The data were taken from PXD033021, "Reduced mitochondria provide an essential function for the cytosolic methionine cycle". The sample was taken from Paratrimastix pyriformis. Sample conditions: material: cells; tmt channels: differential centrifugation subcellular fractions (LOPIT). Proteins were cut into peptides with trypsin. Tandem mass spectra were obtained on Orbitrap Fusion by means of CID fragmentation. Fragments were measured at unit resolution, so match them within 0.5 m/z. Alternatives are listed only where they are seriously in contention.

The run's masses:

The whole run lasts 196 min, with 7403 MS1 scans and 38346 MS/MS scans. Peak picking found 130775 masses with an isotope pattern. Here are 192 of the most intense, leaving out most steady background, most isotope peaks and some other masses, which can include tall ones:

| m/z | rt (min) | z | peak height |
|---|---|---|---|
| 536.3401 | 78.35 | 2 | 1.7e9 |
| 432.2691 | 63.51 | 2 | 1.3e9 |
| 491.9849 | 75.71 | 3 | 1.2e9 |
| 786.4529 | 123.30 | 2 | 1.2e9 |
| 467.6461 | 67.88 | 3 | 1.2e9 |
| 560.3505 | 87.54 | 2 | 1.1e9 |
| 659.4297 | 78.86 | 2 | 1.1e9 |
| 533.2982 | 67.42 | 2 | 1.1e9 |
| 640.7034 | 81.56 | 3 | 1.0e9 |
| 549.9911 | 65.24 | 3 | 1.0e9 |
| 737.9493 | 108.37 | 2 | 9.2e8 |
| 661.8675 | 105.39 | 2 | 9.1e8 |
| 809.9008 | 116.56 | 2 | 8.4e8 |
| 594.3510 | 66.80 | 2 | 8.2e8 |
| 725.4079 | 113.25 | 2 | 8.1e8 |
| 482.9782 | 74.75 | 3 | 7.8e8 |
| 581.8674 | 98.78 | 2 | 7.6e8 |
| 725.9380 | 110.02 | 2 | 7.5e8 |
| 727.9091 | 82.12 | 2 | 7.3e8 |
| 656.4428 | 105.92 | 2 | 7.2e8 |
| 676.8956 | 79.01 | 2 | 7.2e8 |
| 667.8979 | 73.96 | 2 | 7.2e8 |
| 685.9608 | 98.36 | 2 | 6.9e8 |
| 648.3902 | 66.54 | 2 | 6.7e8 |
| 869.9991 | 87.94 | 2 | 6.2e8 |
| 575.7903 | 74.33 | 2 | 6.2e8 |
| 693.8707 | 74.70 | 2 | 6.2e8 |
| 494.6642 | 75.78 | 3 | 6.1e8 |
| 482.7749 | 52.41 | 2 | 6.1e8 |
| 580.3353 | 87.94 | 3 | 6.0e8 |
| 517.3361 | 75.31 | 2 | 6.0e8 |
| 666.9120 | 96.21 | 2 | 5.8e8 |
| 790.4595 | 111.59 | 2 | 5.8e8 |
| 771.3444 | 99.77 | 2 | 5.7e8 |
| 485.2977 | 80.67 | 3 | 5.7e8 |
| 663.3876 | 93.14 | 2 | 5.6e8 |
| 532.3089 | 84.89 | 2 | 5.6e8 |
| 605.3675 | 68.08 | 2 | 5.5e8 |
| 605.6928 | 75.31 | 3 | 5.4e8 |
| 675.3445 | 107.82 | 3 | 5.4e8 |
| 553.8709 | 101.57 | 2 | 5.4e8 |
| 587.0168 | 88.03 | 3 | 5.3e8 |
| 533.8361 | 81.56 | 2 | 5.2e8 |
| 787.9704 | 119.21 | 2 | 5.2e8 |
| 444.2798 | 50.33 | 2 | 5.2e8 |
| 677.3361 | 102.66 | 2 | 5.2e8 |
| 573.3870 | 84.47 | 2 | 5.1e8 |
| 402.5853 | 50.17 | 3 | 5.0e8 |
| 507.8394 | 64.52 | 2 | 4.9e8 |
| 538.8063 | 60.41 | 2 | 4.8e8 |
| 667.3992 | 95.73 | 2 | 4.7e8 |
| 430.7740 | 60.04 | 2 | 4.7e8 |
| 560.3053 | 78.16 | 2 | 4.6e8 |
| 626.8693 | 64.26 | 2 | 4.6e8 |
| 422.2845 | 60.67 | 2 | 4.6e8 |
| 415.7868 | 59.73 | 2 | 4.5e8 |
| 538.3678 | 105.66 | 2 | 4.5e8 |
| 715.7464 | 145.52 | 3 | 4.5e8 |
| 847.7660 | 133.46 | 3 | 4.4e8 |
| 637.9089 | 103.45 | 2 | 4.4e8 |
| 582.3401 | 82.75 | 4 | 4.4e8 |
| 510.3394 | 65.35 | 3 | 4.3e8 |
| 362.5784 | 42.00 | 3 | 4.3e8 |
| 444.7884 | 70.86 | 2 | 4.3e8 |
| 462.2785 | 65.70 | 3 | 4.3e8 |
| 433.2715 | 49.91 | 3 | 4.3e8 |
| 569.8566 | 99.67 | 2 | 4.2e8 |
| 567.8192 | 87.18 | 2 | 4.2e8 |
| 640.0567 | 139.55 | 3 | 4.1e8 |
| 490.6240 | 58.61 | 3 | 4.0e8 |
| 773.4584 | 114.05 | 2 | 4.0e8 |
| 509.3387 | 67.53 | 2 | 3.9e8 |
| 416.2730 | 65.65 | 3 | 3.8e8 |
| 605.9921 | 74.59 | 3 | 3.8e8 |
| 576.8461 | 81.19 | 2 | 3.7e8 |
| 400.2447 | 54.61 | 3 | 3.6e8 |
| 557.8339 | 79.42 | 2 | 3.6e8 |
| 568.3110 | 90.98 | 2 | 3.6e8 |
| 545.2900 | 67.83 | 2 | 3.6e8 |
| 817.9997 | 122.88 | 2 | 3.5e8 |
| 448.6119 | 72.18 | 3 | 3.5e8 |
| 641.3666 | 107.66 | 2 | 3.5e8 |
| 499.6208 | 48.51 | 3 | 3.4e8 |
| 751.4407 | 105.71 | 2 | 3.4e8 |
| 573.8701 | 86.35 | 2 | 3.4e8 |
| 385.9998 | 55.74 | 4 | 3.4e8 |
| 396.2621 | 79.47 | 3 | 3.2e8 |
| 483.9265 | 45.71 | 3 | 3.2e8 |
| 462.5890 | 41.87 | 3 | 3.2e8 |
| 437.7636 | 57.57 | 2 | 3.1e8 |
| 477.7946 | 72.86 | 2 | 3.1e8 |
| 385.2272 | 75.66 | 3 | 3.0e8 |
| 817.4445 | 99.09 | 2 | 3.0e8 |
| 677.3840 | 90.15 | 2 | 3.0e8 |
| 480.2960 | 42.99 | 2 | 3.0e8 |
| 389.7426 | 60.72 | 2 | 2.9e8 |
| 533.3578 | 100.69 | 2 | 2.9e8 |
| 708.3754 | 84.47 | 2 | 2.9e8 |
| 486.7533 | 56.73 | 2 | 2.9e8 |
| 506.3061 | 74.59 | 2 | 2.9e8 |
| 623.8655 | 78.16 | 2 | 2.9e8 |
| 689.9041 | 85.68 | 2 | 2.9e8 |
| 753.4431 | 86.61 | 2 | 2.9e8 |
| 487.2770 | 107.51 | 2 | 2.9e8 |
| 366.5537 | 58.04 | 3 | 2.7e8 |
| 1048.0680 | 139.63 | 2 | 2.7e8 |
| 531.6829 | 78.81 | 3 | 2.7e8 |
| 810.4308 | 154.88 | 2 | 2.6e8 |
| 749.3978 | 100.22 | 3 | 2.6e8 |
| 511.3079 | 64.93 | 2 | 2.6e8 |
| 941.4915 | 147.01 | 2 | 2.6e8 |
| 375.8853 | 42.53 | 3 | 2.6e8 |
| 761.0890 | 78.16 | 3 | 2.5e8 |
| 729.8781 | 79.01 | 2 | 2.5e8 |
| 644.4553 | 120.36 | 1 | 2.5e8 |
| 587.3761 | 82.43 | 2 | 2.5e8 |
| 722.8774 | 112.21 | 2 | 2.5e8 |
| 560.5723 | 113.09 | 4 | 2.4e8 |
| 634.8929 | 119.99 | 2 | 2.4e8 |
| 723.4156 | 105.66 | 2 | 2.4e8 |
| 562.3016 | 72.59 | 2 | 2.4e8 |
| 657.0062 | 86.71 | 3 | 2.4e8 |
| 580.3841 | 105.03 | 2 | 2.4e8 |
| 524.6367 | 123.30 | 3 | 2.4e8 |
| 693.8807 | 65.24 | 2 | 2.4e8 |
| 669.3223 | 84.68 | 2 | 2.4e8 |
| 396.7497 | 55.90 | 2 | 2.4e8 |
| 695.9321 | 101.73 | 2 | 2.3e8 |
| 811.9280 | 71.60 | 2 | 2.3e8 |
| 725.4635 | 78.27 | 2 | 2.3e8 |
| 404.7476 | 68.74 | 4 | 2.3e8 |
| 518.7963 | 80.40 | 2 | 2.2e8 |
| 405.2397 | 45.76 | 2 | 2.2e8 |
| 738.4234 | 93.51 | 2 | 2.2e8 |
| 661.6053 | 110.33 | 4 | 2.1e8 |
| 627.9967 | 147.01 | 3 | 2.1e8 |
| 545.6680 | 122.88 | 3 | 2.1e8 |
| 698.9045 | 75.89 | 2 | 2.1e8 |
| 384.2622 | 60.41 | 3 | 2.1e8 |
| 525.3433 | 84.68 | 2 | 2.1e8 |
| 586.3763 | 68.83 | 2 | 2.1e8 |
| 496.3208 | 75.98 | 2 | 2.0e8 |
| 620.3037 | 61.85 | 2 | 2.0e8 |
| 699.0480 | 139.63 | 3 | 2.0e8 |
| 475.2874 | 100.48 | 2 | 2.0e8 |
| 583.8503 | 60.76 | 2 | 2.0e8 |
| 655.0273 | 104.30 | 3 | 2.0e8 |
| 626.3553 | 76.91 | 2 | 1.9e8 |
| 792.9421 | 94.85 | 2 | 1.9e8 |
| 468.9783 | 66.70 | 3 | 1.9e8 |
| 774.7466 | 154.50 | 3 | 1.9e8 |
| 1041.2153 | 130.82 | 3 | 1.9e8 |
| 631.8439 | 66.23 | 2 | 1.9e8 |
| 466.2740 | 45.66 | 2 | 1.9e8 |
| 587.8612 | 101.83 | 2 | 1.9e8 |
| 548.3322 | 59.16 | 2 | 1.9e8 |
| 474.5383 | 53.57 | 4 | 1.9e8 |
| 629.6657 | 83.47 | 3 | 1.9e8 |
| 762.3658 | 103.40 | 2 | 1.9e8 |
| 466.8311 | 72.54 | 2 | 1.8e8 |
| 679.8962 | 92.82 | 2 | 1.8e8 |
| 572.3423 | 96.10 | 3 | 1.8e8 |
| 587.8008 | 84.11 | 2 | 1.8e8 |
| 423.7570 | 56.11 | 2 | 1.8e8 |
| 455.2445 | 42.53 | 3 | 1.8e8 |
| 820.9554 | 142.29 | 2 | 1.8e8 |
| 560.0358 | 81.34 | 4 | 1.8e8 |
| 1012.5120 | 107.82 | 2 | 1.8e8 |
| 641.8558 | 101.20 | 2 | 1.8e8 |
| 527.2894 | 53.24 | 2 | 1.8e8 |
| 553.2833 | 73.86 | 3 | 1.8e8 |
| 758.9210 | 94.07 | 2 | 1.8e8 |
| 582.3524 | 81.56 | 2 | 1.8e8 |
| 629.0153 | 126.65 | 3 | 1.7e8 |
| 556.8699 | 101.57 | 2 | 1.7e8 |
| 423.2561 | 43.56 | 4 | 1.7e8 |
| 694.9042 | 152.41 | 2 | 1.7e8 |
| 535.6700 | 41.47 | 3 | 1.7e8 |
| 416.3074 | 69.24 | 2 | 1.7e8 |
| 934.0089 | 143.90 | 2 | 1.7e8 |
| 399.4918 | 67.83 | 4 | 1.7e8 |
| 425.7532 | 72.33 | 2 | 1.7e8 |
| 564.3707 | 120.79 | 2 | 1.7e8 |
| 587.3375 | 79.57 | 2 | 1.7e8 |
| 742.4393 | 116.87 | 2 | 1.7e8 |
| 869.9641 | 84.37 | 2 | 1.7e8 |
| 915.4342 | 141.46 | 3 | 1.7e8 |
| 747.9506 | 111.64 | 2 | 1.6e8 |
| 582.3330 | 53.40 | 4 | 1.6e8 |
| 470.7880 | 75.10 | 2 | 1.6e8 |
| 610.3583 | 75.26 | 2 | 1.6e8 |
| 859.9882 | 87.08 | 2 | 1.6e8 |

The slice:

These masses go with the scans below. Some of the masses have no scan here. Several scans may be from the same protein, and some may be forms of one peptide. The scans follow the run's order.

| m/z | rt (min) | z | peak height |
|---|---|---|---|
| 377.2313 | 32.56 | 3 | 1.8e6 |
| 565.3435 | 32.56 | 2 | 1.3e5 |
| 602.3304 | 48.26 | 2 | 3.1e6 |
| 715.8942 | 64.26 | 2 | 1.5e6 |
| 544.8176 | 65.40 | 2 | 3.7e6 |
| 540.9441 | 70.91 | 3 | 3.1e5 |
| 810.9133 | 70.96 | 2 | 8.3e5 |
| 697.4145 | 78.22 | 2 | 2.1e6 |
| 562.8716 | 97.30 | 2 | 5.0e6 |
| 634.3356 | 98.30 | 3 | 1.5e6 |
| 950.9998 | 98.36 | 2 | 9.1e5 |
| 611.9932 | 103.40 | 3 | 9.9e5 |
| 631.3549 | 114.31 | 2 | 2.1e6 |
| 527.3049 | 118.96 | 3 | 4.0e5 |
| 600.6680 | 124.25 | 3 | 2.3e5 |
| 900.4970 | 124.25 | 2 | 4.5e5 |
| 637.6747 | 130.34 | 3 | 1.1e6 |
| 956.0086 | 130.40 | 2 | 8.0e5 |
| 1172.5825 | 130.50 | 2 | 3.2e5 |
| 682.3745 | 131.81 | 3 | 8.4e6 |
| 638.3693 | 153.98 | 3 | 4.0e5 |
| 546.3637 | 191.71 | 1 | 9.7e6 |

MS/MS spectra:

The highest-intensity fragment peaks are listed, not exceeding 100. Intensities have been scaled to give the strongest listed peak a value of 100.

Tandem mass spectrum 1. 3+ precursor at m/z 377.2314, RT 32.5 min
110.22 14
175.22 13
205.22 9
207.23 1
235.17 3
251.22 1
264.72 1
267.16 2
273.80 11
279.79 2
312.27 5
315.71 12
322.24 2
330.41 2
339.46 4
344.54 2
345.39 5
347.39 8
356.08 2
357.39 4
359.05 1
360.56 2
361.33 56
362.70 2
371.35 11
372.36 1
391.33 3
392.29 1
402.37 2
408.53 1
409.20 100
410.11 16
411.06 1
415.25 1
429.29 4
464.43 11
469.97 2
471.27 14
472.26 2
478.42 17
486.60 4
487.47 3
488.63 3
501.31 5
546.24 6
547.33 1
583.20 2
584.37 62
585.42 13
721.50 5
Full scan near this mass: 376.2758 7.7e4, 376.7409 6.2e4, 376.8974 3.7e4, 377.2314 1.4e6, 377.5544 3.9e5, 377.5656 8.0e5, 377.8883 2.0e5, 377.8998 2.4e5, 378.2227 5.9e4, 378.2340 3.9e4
Interpreted peaks: y1 175.22, y2 312.27, y3 409.20, y3^2 205.22, y4 546.24, y4^2 273.80, b3 471.27, b4 584.37, b5 721.50, b5^2 361.33, b7^2 478.42, imm. H 110.22, y3 13C 410.11, b3 13C 472.26, y4 13C 547.33, b4 13C 585.42
Best candidate: [+229.1629]-AAVLHPHR, 99%
Protein: Aladin (PAPYR_3242, A0ABQ8UN41)

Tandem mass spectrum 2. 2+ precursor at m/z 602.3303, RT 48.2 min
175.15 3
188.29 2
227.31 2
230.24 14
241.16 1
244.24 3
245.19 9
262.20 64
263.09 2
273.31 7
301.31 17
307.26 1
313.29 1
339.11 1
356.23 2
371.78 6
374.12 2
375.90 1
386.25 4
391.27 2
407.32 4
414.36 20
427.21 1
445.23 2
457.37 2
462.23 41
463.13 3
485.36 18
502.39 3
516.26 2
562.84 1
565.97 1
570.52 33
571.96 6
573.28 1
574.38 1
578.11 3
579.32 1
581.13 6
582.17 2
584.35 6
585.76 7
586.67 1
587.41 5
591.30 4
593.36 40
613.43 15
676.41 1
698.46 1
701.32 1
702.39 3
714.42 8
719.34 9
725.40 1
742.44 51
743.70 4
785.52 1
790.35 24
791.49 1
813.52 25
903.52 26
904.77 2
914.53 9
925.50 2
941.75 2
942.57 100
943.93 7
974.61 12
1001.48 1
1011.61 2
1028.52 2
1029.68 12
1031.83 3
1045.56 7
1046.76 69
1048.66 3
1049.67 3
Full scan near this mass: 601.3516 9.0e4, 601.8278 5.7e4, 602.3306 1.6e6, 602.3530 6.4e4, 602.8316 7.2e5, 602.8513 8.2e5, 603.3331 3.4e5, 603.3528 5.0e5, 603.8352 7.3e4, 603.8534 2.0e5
Interpreted peaks: y1 175.15, y2 262.20, y3 391.27, y4 462.23, y5 591.30, y6 719.34, y7 790.35, y8 903.52, b1 301.31, b2 414.36, b3 485.36, b4 613.43, b5 742.44, b6 813.52, b7 942.57, b8 1029.68, y2-18 244.24, y2-17 245.19, y4-17 445.23, y6-17 702.39, b7-17 925.50, a1 273.31, a2 386.25, a7 914.53, precursor-18^2 593.36, y4 13C 463.13, y7 13C 791.49
Best candidate: [+229.1629]-ALAQEAESR, 99%
Protein: Uncharacterized protein (PAPYR_341, A0ABQ8UZ97)

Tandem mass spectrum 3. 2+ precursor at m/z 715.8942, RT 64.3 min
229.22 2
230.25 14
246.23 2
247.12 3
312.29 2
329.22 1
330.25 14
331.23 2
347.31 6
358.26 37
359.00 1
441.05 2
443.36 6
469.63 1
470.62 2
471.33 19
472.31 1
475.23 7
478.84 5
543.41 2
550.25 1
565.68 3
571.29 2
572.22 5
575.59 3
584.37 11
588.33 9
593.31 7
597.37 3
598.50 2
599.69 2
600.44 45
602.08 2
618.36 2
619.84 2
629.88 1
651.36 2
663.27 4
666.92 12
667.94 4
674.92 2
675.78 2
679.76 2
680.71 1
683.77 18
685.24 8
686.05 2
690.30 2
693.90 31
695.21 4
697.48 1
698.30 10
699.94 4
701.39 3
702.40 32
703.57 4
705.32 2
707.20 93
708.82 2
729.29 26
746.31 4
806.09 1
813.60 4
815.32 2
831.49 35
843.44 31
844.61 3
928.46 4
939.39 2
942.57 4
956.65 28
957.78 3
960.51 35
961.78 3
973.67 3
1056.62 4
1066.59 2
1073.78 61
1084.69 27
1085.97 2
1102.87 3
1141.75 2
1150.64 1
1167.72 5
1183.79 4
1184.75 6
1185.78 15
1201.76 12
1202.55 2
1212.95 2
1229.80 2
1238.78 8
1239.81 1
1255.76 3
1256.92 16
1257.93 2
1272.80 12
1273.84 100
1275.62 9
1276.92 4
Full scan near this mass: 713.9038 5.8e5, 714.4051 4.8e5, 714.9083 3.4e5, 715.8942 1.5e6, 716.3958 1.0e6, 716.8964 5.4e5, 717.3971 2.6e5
Interpreted peaks: y2 246.23, y3 347.31, y4 475.23, y5 588.33, y6 702.40, y7 831.49, y8 960.51, y9 1073.78, b1 358.26, b2 471.33, b3 600.44, b4 729.29, b5 843.44, b6 956.65, b7 1084.69, b8 1185.78, b9 1256.92, y2-17 229.22, y5-17 571.29, y7-18 813.60, y8-18 942.57, b7-18 1066.59, b8-18 1167.72, b9-18 1238.78, a2 443.36, a4 701.39, a1 or y3-17 330.25, precursor-18^2 707.20, b2 13C 472.31, y6 13C 703.57, b5 13C 844.61, b6 13C 957.78, b9 13C 1257.93
Best candidate: [+229.1629]-QLEENLQTAR, 99%
Protein: Uncharacterized protein (PAPYR_341, A0ABQ8UZ97)

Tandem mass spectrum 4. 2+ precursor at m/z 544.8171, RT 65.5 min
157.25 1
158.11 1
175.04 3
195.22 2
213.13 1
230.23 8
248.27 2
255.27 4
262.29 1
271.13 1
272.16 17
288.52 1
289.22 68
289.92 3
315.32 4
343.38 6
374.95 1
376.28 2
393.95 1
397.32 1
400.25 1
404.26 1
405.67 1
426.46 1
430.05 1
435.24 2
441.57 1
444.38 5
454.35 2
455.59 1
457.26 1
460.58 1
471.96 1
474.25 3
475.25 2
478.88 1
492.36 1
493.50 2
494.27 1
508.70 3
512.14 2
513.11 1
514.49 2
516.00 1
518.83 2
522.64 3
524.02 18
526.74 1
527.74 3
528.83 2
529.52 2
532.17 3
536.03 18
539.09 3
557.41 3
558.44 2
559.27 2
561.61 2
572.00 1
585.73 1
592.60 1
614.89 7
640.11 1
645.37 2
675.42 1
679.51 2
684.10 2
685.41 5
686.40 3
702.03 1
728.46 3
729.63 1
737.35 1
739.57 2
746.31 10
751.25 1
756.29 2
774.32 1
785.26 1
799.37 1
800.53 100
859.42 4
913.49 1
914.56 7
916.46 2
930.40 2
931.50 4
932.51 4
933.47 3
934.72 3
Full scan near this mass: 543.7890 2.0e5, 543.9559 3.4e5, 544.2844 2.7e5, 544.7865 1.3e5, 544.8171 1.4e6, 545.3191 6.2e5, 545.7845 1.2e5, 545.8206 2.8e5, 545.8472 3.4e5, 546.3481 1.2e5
Interpreted peaks: y1 175.04, y2 289.22, y5 532.17, y7 746.31, b1 343.38, b2 444.38, b3 557.41, b5 685.41, b6 800.53, b7 914.56, y2-17 272.16, y7-18 728.46, a1 315.32, precursor-18^2 536.03, b5 13C 686.40, y7-18 13C 729.63
Best candidate: [+229.1629]-ITIGADNR, 99%
Protein: Uncharacterized protein (PAPYR_3173, A0ABQ8US47)

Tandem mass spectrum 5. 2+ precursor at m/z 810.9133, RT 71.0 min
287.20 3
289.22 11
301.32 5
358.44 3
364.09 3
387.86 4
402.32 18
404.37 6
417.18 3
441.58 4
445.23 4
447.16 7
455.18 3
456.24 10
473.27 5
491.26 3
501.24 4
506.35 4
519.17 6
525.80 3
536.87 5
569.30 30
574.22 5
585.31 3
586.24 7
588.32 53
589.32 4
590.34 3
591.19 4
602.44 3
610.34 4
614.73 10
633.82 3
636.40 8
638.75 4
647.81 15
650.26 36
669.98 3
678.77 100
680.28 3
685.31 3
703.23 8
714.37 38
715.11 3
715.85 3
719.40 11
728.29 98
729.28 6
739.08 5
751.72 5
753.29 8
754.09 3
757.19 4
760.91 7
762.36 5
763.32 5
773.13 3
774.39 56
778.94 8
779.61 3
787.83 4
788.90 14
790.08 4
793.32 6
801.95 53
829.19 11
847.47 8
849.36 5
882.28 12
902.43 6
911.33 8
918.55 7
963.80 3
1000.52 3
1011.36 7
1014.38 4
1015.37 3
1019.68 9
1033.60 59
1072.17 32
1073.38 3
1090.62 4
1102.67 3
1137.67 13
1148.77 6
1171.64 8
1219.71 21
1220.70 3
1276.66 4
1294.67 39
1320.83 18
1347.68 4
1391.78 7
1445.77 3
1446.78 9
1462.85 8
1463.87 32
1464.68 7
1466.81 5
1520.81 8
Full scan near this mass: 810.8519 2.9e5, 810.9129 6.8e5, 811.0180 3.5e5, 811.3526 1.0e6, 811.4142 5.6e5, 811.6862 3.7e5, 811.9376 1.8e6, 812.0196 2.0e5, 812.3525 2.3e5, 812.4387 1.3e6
Interpreted peaks: y6 602.44, y7 703.23, y8 774.39, y9 902.43, y10 1033.60, y13 1320.83, b1 301.32, b3 473.27, b4 588.32, b5 719.40, b6 847.47, b7 918.55, b8 1019.68, b9 1090.62, b11 1276.66, b12 1347.68, b13 1446.78, y6-17 585.31, b3-17 456.24, a3 445.23, y4 or b2 402.32, y12 or b10 1219.71, precursor-18^2 801.95, b4 13C 589.32
Best candidate: [+229.1629]-ATADMQATAEGAVR, 99%
Protein: Uncharacterized protein (PAPYR_341, A0ABQ8UZ97)

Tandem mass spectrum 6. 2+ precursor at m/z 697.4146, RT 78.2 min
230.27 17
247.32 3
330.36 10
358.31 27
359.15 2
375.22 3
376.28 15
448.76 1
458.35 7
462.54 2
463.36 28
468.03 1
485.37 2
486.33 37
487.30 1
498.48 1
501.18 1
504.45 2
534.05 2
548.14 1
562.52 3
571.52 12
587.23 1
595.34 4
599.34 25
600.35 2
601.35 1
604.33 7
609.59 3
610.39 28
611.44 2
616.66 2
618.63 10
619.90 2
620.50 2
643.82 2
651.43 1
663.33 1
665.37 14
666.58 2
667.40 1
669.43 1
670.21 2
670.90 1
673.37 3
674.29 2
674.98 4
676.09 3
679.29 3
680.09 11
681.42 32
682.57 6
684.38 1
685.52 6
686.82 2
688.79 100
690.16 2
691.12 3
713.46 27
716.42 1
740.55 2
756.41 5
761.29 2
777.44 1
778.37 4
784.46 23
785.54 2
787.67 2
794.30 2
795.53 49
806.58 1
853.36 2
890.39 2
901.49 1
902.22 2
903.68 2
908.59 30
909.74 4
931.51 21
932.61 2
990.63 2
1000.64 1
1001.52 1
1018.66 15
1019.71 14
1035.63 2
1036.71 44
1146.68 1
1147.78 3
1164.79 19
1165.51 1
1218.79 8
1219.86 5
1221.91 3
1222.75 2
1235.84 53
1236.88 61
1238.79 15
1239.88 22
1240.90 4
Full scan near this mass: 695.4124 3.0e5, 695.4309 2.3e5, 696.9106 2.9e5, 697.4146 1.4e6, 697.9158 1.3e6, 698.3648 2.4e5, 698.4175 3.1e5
Interpreted peaks: y1 376.28, y2 463.36, y3 610.39, y4 681.42, y5 795.53, y6 908.59, y7 1036.71, b1 358.31, b2 486.33, b3 599.34, b4 713.46, b5 784.46, b6 931.51, y5-17 778.37, a1 330.36, a2 458.35, a3 571.52, a4 685.52, b7 or y7-18 1018.66, precursor-18^2 688.79, b1 13C 359.15, b2 13C 487.30, b3 13C 600.35, y3 13C 611.44, y4 13C 682.57, b5 13C 785.54, y6 13C 909.74, b6 13C 932.61
Best candidate: [+229.1629]-QQLNAFSK[+229.1629], 99%
Protein: Aladin (PAPYR_3242, A0ABQ8UN41)

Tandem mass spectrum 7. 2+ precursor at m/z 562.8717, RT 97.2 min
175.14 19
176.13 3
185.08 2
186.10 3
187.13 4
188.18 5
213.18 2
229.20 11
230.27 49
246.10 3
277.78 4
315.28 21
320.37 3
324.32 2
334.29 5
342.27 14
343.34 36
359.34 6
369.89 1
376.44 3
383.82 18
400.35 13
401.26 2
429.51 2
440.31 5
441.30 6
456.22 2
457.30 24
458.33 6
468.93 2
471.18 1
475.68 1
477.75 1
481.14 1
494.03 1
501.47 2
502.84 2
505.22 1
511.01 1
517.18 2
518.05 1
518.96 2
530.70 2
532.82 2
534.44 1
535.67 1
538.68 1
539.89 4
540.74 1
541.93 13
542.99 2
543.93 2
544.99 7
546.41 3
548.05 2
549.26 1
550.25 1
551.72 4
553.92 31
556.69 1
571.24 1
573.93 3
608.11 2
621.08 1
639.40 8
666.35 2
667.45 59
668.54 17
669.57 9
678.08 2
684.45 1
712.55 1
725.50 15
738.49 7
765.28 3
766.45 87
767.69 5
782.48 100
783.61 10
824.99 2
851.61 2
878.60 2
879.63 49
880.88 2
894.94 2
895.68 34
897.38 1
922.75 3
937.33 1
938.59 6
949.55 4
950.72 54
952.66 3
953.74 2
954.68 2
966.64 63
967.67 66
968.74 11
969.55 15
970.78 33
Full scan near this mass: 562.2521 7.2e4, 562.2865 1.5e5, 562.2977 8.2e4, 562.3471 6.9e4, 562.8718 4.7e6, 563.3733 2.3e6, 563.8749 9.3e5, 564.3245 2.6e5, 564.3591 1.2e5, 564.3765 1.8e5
Interpreted peaks: y1 175.14, y2 246.10, y3 359.34, y7 725.50, y8 782.48, b1 343.34, b2 400.35, b3 457.30, b5 667.45, b6 766.45, b7 879.63, b8 950.72, y2-17 229.20, y3-17 342.27, y4-17 441.30, a1 315.28, a6 738.49, a7 851.61, precursor-18^2 553.92, b2 13C 401.26, y8 13C 783.61
Best candidate: [+229.1629]-LGGPIVLAR, 99%
Protein: Aladin (PAPYR_3242, A0ABQ8UN41)

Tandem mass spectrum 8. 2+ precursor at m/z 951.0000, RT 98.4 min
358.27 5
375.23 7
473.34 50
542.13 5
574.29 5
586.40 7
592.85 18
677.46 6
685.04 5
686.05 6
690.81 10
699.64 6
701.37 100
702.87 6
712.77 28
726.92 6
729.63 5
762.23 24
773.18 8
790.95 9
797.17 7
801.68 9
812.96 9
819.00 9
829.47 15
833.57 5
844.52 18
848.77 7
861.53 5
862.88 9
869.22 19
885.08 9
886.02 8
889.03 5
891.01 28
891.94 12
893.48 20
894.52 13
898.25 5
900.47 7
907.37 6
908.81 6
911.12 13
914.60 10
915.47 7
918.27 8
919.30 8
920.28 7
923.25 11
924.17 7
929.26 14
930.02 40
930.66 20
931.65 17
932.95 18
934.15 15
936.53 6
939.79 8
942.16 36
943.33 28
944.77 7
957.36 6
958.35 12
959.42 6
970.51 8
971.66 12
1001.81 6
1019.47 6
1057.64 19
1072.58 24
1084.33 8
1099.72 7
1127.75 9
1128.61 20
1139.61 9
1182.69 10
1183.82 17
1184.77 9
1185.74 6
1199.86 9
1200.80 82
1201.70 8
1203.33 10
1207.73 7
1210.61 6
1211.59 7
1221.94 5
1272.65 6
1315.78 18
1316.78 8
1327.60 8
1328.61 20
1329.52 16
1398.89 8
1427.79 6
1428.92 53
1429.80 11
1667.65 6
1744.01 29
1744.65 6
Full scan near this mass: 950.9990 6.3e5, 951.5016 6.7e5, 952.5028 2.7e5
Interpreted peaks: y3 375.23, y5 574.29, y8 844.52, y10 1072.58, y11 1200.80, y12 1315.78, y13 1428.92, b3 473.34, b4 586.40, b5 701.37, b6 829.47, b7 958.35, b8 1057.64, b9 1128.61, b10 1199.86, b11 1327.60, b12 1398.89, a7 930.66, b10-17 or y11-18 1182.69, precursor-18^2 942.16, b7 13C 959.42, y11 13C 1201.70, y12 13C 1316.78, y13 13C 1429.80
Best candidate: [+229.1629]-GADLDQEVAAQAQSLR, 99%
Protein: Uncharacterized protein (PAPYR_341, A0ABQ8UZ97)

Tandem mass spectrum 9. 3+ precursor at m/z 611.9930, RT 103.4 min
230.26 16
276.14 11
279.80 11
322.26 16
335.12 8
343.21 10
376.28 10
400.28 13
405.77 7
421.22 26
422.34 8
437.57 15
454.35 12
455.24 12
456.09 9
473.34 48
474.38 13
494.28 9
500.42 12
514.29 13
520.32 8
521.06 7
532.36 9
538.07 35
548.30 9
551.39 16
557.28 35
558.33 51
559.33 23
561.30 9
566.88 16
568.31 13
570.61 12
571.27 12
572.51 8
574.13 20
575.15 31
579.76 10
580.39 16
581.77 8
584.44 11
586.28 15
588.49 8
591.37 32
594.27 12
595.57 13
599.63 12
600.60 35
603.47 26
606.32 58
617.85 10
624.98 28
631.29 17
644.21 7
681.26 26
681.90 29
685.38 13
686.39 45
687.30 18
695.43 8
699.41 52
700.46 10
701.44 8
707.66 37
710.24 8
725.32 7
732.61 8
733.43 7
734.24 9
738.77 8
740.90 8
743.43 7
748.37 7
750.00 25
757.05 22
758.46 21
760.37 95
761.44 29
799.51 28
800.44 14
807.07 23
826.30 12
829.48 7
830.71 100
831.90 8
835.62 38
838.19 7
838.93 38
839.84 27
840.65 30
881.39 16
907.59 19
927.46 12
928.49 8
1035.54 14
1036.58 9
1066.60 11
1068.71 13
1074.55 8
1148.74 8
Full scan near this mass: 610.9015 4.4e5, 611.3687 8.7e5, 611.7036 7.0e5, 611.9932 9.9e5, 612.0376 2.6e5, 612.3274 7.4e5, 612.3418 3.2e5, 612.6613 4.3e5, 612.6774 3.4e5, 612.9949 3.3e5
Interpreted peaks: y2 322.26, y3 421.22, y4 558.33, y4^2 279.80, y5 686.39, y6 799.51, y6^2 400.28, y7 927.46, y8 1074.55, y8^2 538.07, b5 760.37, b6^2 454.35, b7 1035.54, b8^2 575.15, b10^2 707.66, b11^2 757.05, b12^2 830.71, b4 or y10^2 631.29, precursor-18^3 606.32, y3 13C 422.34, y4 13C 559.33, y5 13C 687.30, b5 13C 761.44, y6 13C 800.44, y7 13C 928.49, b7 13C 1036.58
Best candidate: [+229.1629]-ALC[+57.0215]GEFQLQHVFR, 99%
Protein: Uncharacterized protein (PAPYR_341, A0ABQ8UZ97)

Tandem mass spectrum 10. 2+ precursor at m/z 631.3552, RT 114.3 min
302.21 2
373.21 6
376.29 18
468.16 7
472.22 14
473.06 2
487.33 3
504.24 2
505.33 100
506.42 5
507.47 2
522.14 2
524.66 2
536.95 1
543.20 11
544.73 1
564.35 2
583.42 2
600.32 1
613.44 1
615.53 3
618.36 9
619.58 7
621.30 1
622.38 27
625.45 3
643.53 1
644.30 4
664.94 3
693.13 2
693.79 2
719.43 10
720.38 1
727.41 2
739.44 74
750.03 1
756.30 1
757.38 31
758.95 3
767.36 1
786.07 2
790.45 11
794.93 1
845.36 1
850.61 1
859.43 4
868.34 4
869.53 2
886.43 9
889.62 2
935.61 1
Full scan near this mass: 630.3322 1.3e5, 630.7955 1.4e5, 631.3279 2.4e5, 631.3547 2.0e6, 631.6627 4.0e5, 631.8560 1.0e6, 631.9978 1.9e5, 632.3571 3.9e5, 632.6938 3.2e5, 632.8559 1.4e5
Interpreted peaks: y1 376.29, y2 505.33, y3 618.36, y4 719.43, y5 790.45, b2 302.21, b3 373.21, b4 472.22, b5 543.20, b6 644.30, b7 757.38, b8 886.43, y2-18 487.33, b7-18 739.44, b8-18 868.34, precursor-18^2 622.38, b4 13C 473.06, y2 13C 506.42, y4 13C 720.38
Best candidate: [+42.0106]-MQAVATIEK[+229.1629], 99%
Protein: Uncharacterized protein (PAPYR_3173, A0ABQ8US47)

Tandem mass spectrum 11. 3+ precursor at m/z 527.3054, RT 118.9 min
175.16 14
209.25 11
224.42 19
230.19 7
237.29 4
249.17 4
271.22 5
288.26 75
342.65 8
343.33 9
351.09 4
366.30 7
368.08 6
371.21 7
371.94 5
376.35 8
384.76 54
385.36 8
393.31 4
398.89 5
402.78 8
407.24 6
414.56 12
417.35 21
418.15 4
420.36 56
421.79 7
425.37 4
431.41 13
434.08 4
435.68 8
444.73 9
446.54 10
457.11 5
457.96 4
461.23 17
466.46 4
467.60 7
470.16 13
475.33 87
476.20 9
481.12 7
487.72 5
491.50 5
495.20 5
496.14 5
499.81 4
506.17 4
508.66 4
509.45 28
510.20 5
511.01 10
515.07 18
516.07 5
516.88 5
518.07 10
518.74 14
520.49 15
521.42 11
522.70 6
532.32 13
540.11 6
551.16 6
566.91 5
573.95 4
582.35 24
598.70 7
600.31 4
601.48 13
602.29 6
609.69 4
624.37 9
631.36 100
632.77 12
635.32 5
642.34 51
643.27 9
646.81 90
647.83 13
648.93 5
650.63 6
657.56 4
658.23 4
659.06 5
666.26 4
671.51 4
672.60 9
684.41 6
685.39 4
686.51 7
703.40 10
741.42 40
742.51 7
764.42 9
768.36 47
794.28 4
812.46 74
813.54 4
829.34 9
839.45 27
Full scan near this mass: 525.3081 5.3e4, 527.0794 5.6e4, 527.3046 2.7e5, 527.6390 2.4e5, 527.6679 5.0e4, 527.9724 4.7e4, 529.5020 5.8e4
Interpreted peaks: y1 175.16, y2 288.26, y3 417.35, y3^2 209.25, y4 532.32, y5 631.36, y6 768.36, y6^2 384.76, y7 839.45, y7^2 420.36, b1 343.33, b4 642.34, b5 741.42, b6 812.46, b7^2 475.33, b9^2 582.35, b10^2 646.81, b11^2 703.40, y2-17 271.22, b4-18 624.37, y3 13C 418.15, b4 13C 643.27, b5 13C 742.51, b6 13C 813.54
Best candidate: [+229.1629]-LADLVAHVDELR, 99%
Protein: Uncharacterized protein (PAPYR_341, A0ABQ8UZ97)

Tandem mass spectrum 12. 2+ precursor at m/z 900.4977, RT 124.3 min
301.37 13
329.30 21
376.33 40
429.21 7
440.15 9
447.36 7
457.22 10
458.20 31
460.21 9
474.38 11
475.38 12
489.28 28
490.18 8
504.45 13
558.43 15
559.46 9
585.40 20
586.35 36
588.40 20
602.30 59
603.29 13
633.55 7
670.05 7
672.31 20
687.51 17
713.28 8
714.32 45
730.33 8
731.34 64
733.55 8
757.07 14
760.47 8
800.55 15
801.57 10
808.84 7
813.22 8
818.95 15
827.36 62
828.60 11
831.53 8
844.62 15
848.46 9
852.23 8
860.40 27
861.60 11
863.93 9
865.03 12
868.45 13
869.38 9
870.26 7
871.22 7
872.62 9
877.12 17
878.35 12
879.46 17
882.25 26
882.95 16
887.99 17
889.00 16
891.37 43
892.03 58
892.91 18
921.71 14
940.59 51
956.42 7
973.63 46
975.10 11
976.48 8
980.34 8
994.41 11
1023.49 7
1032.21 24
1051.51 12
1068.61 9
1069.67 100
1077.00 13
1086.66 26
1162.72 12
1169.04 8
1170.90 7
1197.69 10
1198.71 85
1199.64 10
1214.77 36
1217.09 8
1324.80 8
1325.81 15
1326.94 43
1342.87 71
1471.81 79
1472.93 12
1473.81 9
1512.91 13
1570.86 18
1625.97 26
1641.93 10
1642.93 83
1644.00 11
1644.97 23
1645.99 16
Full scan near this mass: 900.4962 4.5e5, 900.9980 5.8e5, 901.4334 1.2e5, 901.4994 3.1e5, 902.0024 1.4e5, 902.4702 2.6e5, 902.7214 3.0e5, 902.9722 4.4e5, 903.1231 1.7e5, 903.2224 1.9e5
Interpreted peaks: y3 474.38, y4 602.30, y5 731.34, y6 860.40, y7 973.63, y8 1086.66, y9 1214.77, y10 1342.87, y11 1471.81, b1 329.30, b2 458.20, b3 586.35, b4 714.32, b5 827.36, b6 940.59, b7 1069.67, b8 1198.71, b9 1326.94, b10 1512.91, b11 1625.97, y3-17 457.22, y4-17 585.40, y5-18 713.28, y7-17 956.42, y8-18 1068.61, y9-17 1197.69, y10-18 1324.80, y10-17 1325.81, b7-18 1051.51, a1 301.37, a3 558.43, precursor-18^2 891.37, y4 13C 603.29, b8 13C 1199.64, y11 13C 1472.93
Best candidate: [+229.1629]-VEQQLLEEQWLR, 99%
Protein: Meiosis-specific nuclear structural protein 1 (PAPYR_11231, A0ABQ8U470)

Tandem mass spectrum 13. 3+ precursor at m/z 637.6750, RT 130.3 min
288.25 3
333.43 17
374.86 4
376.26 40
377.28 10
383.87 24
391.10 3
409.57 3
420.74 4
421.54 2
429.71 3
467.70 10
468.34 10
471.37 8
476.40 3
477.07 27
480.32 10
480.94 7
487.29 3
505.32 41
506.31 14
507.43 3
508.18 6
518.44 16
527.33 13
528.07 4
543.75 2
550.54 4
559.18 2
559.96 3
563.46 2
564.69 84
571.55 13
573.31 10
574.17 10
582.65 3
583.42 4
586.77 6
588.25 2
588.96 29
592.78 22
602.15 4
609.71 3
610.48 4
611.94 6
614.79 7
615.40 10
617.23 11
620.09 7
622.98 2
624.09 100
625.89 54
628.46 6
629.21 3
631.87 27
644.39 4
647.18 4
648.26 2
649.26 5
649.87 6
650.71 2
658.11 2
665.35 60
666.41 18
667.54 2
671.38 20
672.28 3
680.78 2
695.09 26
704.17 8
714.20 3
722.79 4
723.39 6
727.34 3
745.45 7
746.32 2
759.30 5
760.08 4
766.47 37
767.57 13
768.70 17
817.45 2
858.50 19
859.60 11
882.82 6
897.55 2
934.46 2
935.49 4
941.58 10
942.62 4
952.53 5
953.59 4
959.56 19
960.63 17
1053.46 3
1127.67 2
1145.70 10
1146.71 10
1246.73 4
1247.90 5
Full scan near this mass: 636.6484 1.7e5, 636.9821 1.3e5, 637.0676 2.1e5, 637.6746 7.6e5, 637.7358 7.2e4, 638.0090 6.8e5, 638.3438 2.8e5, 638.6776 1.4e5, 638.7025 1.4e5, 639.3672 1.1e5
Interpreted peaks: y1 376.26, y2 505.32, y3 665.35, y3^2 333.43, y4 766.47, y4^2 383.87, y5 952.53, y5^2 477.07, y6 1053.46, y6^2 527.33, b3 644.39, b4 745.45, b5 858.50, b5^2 429.71, b6 959.56, b6^2 480.32, b7 1145.70, b7^2 573.31, b8 1246.73, b8^2 624.09, b9^2 704.17, b10^2 768.70, y5-18^2 467.70, y6-18^2 518.44, b6-18 941.58, b6-18^2 471.37, b9-18^2 695.09, precursor-18^3 631.87, y1 13C 377.28, y2 13C 506.31, y3 13C 666.41, b4 13C 746.32, y4 13C 767.57, b5 13C 859.60, b6-18 13C 942.62, y5 13C 953.59
Best candidate: [+229.1629]-VWETLTWTC[+57.0215]EK[+229.1629], 99%
Protein: Aladin (PAPYR_3242, A0ABQ8UN41)

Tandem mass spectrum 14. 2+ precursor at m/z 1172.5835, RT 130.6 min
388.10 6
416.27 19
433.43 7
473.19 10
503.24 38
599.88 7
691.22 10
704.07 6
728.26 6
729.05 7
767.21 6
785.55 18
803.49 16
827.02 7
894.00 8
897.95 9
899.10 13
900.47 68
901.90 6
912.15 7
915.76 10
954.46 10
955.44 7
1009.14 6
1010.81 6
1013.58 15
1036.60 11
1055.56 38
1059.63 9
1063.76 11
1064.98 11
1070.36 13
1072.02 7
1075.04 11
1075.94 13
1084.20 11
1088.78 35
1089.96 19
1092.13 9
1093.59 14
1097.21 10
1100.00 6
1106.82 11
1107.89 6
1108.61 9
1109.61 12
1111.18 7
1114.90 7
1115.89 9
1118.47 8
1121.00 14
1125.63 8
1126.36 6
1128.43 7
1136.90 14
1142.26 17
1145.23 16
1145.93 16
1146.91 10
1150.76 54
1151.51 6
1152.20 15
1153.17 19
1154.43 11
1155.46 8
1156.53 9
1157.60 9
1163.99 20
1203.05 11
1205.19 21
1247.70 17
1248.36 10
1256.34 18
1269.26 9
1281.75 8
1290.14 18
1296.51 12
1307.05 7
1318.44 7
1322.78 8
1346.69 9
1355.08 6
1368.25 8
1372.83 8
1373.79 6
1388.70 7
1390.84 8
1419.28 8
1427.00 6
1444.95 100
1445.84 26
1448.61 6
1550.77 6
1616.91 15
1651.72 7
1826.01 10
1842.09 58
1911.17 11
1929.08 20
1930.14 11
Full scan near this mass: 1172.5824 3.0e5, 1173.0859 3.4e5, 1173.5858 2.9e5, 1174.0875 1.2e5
Interpreted peaks: y8 954.46, y9 1055.56, y11 1281.75, y12 1444.95, y14 1616.91, y16 1842.09, y17 1929.08, b1 416.27, b2 503.24, b5 785.55, b6 900.47, b7 1063.76, b10 1390.84, b11 1550.77, b12 1651.72, y12-18 1427.00, b10-18 1372.83, precursor-18^2 1163.99, y8 13C 955.44, y12 13C 1445.84, y17 13C 1930.14
Best candidate: [+229.1629]-WSPQGDYLLTC[+57.0215]TNTGVFR, 99%
Protein: Aladin (PAPYR_3242, A0ABQ8UN41)

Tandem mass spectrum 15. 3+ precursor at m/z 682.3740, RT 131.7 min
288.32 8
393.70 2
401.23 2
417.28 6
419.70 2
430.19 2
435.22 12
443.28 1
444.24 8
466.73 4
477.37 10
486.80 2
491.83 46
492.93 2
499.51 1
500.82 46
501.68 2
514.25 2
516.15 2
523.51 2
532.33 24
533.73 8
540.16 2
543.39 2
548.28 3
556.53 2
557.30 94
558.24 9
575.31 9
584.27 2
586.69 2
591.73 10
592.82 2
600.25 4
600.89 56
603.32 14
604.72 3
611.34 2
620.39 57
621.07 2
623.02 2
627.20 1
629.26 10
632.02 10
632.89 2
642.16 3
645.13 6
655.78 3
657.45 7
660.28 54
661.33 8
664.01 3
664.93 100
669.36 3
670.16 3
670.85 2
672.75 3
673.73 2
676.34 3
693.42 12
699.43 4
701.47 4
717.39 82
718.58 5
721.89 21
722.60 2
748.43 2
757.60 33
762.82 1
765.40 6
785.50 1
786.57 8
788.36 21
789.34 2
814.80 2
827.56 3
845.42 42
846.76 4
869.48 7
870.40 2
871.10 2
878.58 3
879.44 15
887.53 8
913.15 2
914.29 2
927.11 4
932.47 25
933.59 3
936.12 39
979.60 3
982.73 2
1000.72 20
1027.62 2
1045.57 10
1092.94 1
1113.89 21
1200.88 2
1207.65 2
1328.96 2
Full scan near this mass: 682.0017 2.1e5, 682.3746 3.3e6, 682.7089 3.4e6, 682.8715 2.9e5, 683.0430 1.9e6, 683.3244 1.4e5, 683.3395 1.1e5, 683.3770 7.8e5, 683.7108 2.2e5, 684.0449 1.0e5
Interpreted peaks: y2 288.32, y3 417.28, y4 532.33, y5 603.32, y6 660.28, y7 717.39, y8 788.36, y9 845.42, y10 932.47, y10^2 466.73, y11 1045.57, y11^2 523.51, b2 430.19, b4 657.45, b5 786.57, b6 887.53, b6^2 444.24, b7 1000.72, b7^2 500.82, b9^2 600.89, b10^2 629.26, b11^2 664.93, b12^2 693.42, b13^2 721.89, b14^2 757.60, b16^2 879.44, b17^2 936.12, y7-18 699.43, b6-18 869.48, b10-18^2 620.39, b17-18^2 927.11, y6 13C 661.33, y7 13C 718.58, y8 13C 789.34, b6-18 13C 870.40, y10 13C 933.59
Best candidate: [+229.1629]-LSQVETLISGAGGADEIR, 99%
Protein: Uncharacterized protein (PAPYR_3173, A0ABQ8US47)

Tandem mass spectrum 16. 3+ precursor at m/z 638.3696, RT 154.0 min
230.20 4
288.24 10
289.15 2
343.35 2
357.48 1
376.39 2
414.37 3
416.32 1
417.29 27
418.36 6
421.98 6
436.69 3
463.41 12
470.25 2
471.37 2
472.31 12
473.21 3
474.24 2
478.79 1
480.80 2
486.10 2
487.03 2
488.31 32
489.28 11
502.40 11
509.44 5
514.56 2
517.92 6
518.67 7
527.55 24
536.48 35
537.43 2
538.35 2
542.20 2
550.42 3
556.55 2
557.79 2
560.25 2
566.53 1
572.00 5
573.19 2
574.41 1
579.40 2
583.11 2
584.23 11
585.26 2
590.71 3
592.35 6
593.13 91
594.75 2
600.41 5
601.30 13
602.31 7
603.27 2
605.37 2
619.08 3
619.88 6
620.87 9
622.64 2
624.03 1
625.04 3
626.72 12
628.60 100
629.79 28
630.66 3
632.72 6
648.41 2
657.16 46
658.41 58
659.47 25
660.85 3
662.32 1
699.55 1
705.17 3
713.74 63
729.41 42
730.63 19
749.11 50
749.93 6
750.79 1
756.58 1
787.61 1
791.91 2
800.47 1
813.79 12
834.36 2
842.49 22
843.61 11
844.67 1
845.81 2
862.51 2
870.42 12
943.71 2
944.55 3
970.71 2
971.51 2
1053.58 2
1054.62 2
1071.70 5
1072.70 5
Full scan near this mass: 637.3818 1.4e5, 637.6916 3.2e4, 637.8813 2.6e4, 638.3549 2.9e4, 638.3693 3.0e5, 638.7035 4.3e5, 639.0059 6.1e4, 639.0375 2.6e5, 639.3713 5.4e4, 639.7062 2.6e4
Interpreted peaks: y2 288.24, y3 417.29, y4 488.31, y6 658.41, y7 729.41, b2 414.37, b3 471.37, b4 600.41, b7^2 472.31, b9^2 593.13, b10^2 628.60, b12^2 713.74, b13^2 749.11, b14^2 813.79, b15^2 870.42, y4-18 470.25, b8-18^2 or y10-18^2 527.55, y10^2 or b8^2 536.48, y5 or y11^2 601.30, b11^2 or y12^2 657.16, y8 or b6 842.49, y3 13C 418.36, y4 13C 489.28, y6 13C 659.47
Best candidate: [+229.1629]-LAGELETQLAGLAELR, 99%
Protein: Uncharacterized protein (PAPYR_341, A0ABQ8UZ97)

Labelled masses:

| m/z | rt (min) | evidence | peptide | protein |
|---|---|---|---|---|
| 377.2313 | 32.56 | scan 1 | [+229.1629]-AAVLHPHR | Aladin (A0ABQ8UN41) |
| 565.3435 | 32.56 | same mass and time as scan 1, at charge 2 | [+229.1629]-AAVLHPHR | Aladin (A0ABQ8UN41) |
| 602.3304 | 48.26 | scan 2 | [+229.1629]-ALAQEAESR | Uncharacterized protein (A0ABQ8UZ97) |
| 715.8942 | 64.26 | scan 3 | [+229.1629]-QLEENLQTAR | Uncharacterized protein (A0ABQ8UZ97) |
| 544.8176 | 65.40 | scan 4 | [+229.1629]-ITIGADNR | Uncharacterized protein (A0ABQ8US47) |
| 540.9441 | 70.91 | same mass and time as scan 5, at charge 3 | [+229.1629]-ATADMQATAEGAVR | Uncharacterized protein (A0ABQ8UZ97) |
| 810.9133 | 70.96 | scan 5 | [+229.1629]-ATADMQATAEGAVR | Uncharacterized protein (A0ABQ8UZ97) |
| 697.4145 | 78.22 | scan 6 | [+229.1629]-QQLNAFSK[+229.1629] | Aladin (A0ABQ8UN41) |
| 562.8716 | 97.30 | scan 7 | [+229.1629]-LGGPIVLAR | Aladin (A0ABQ8UN41) |
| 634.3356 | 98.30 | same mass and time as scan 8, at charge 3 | [+229.1629]-GADLDQEVAAQAQSLR | Uncharacterized protein (A0ABQ8UZ97) |
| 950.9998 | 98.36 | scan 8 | [+229.1629]-GADLDQEVAAQAQSLR | Uncharacterized protein (A0ABQ8UZ97) |
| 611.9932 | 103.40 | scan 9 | [+229.1629]-ALC[+57.0215]GEFQLQHVFR | Uncharacterized protein (A0ABQ8UZ97) |
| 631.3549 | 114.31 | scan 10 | [+42.0106]-MQAVATIEK[+229.1629] | Uncharacterized protein (A0ABQ8US47) |
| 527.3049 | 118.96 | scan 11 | [+229.1629]-LADLVAHVDELR | Uncharacterized protein (A0ABQ8UZ97) |
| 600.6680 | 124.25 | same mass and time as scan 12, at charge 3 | [+229.1629]-VEQQLLEEQWLR | Meiosis-specific nuclear structural protein 1 (A0ABQ8U470) |
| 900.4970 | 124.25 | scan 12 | [+229.1629]-VEQQLLEEQWLR | Meiosis-specific nuclear structural protein 1 (A0ABQ8U470) |
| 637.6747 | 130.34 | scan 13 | [+229.1629]-VWETLTWTC[+57.0215]EK[+229.1629] | Aladin (A0ABQ8UN41) |
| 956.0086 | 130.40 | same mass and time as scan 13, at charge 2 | [+229.1629]-VWETLTWTC[+57.0215]EK[+229.1629] | Aladin (A0ABQ8UN41) |
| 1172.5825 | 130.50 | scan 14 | [+229.1629]-WSPQGDYLLTC[+57.0215]TNTGVFR | Aladin (A0ABQ8UN41) |
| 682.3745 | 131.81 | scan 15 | [+229.1629]-LSQVETLISGAGGADEIR | Uncharacterized protein (A0ABQ8US47) |
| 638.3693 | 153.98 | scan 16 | [+229.1629]-LAGELETQLAGLAELR | Uncharacterized protein (A0ABQ8UZ97) |
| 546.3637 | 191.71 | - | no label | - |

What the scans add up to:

- Scans 1, 6, 7, 13 and 14: 5 peptides of Aladin (PAPYR_3242, A0ABQ8UN41). These scans cover residues 77-84, 91-98 and 559-596 of its 801 residues.
- Scans 2, 3, 5, 8, 9, 11 and 16: 7 peptides of Uncharacterized protein (PAPYR_341, A0ABQ8UZ97). These scans cover residues 498-511, 558-569, 572-587, 637-645, 811-820, 903-915 and 1130-1145 of its 1554 residues.
- Scans 4, 10 and 15: 3 peptides of Uncharacterized protein (PAPYR_3173, A0ABQ8US47). These scans cover residues 1-9, 25-42 and 57-64 of its 114 residues.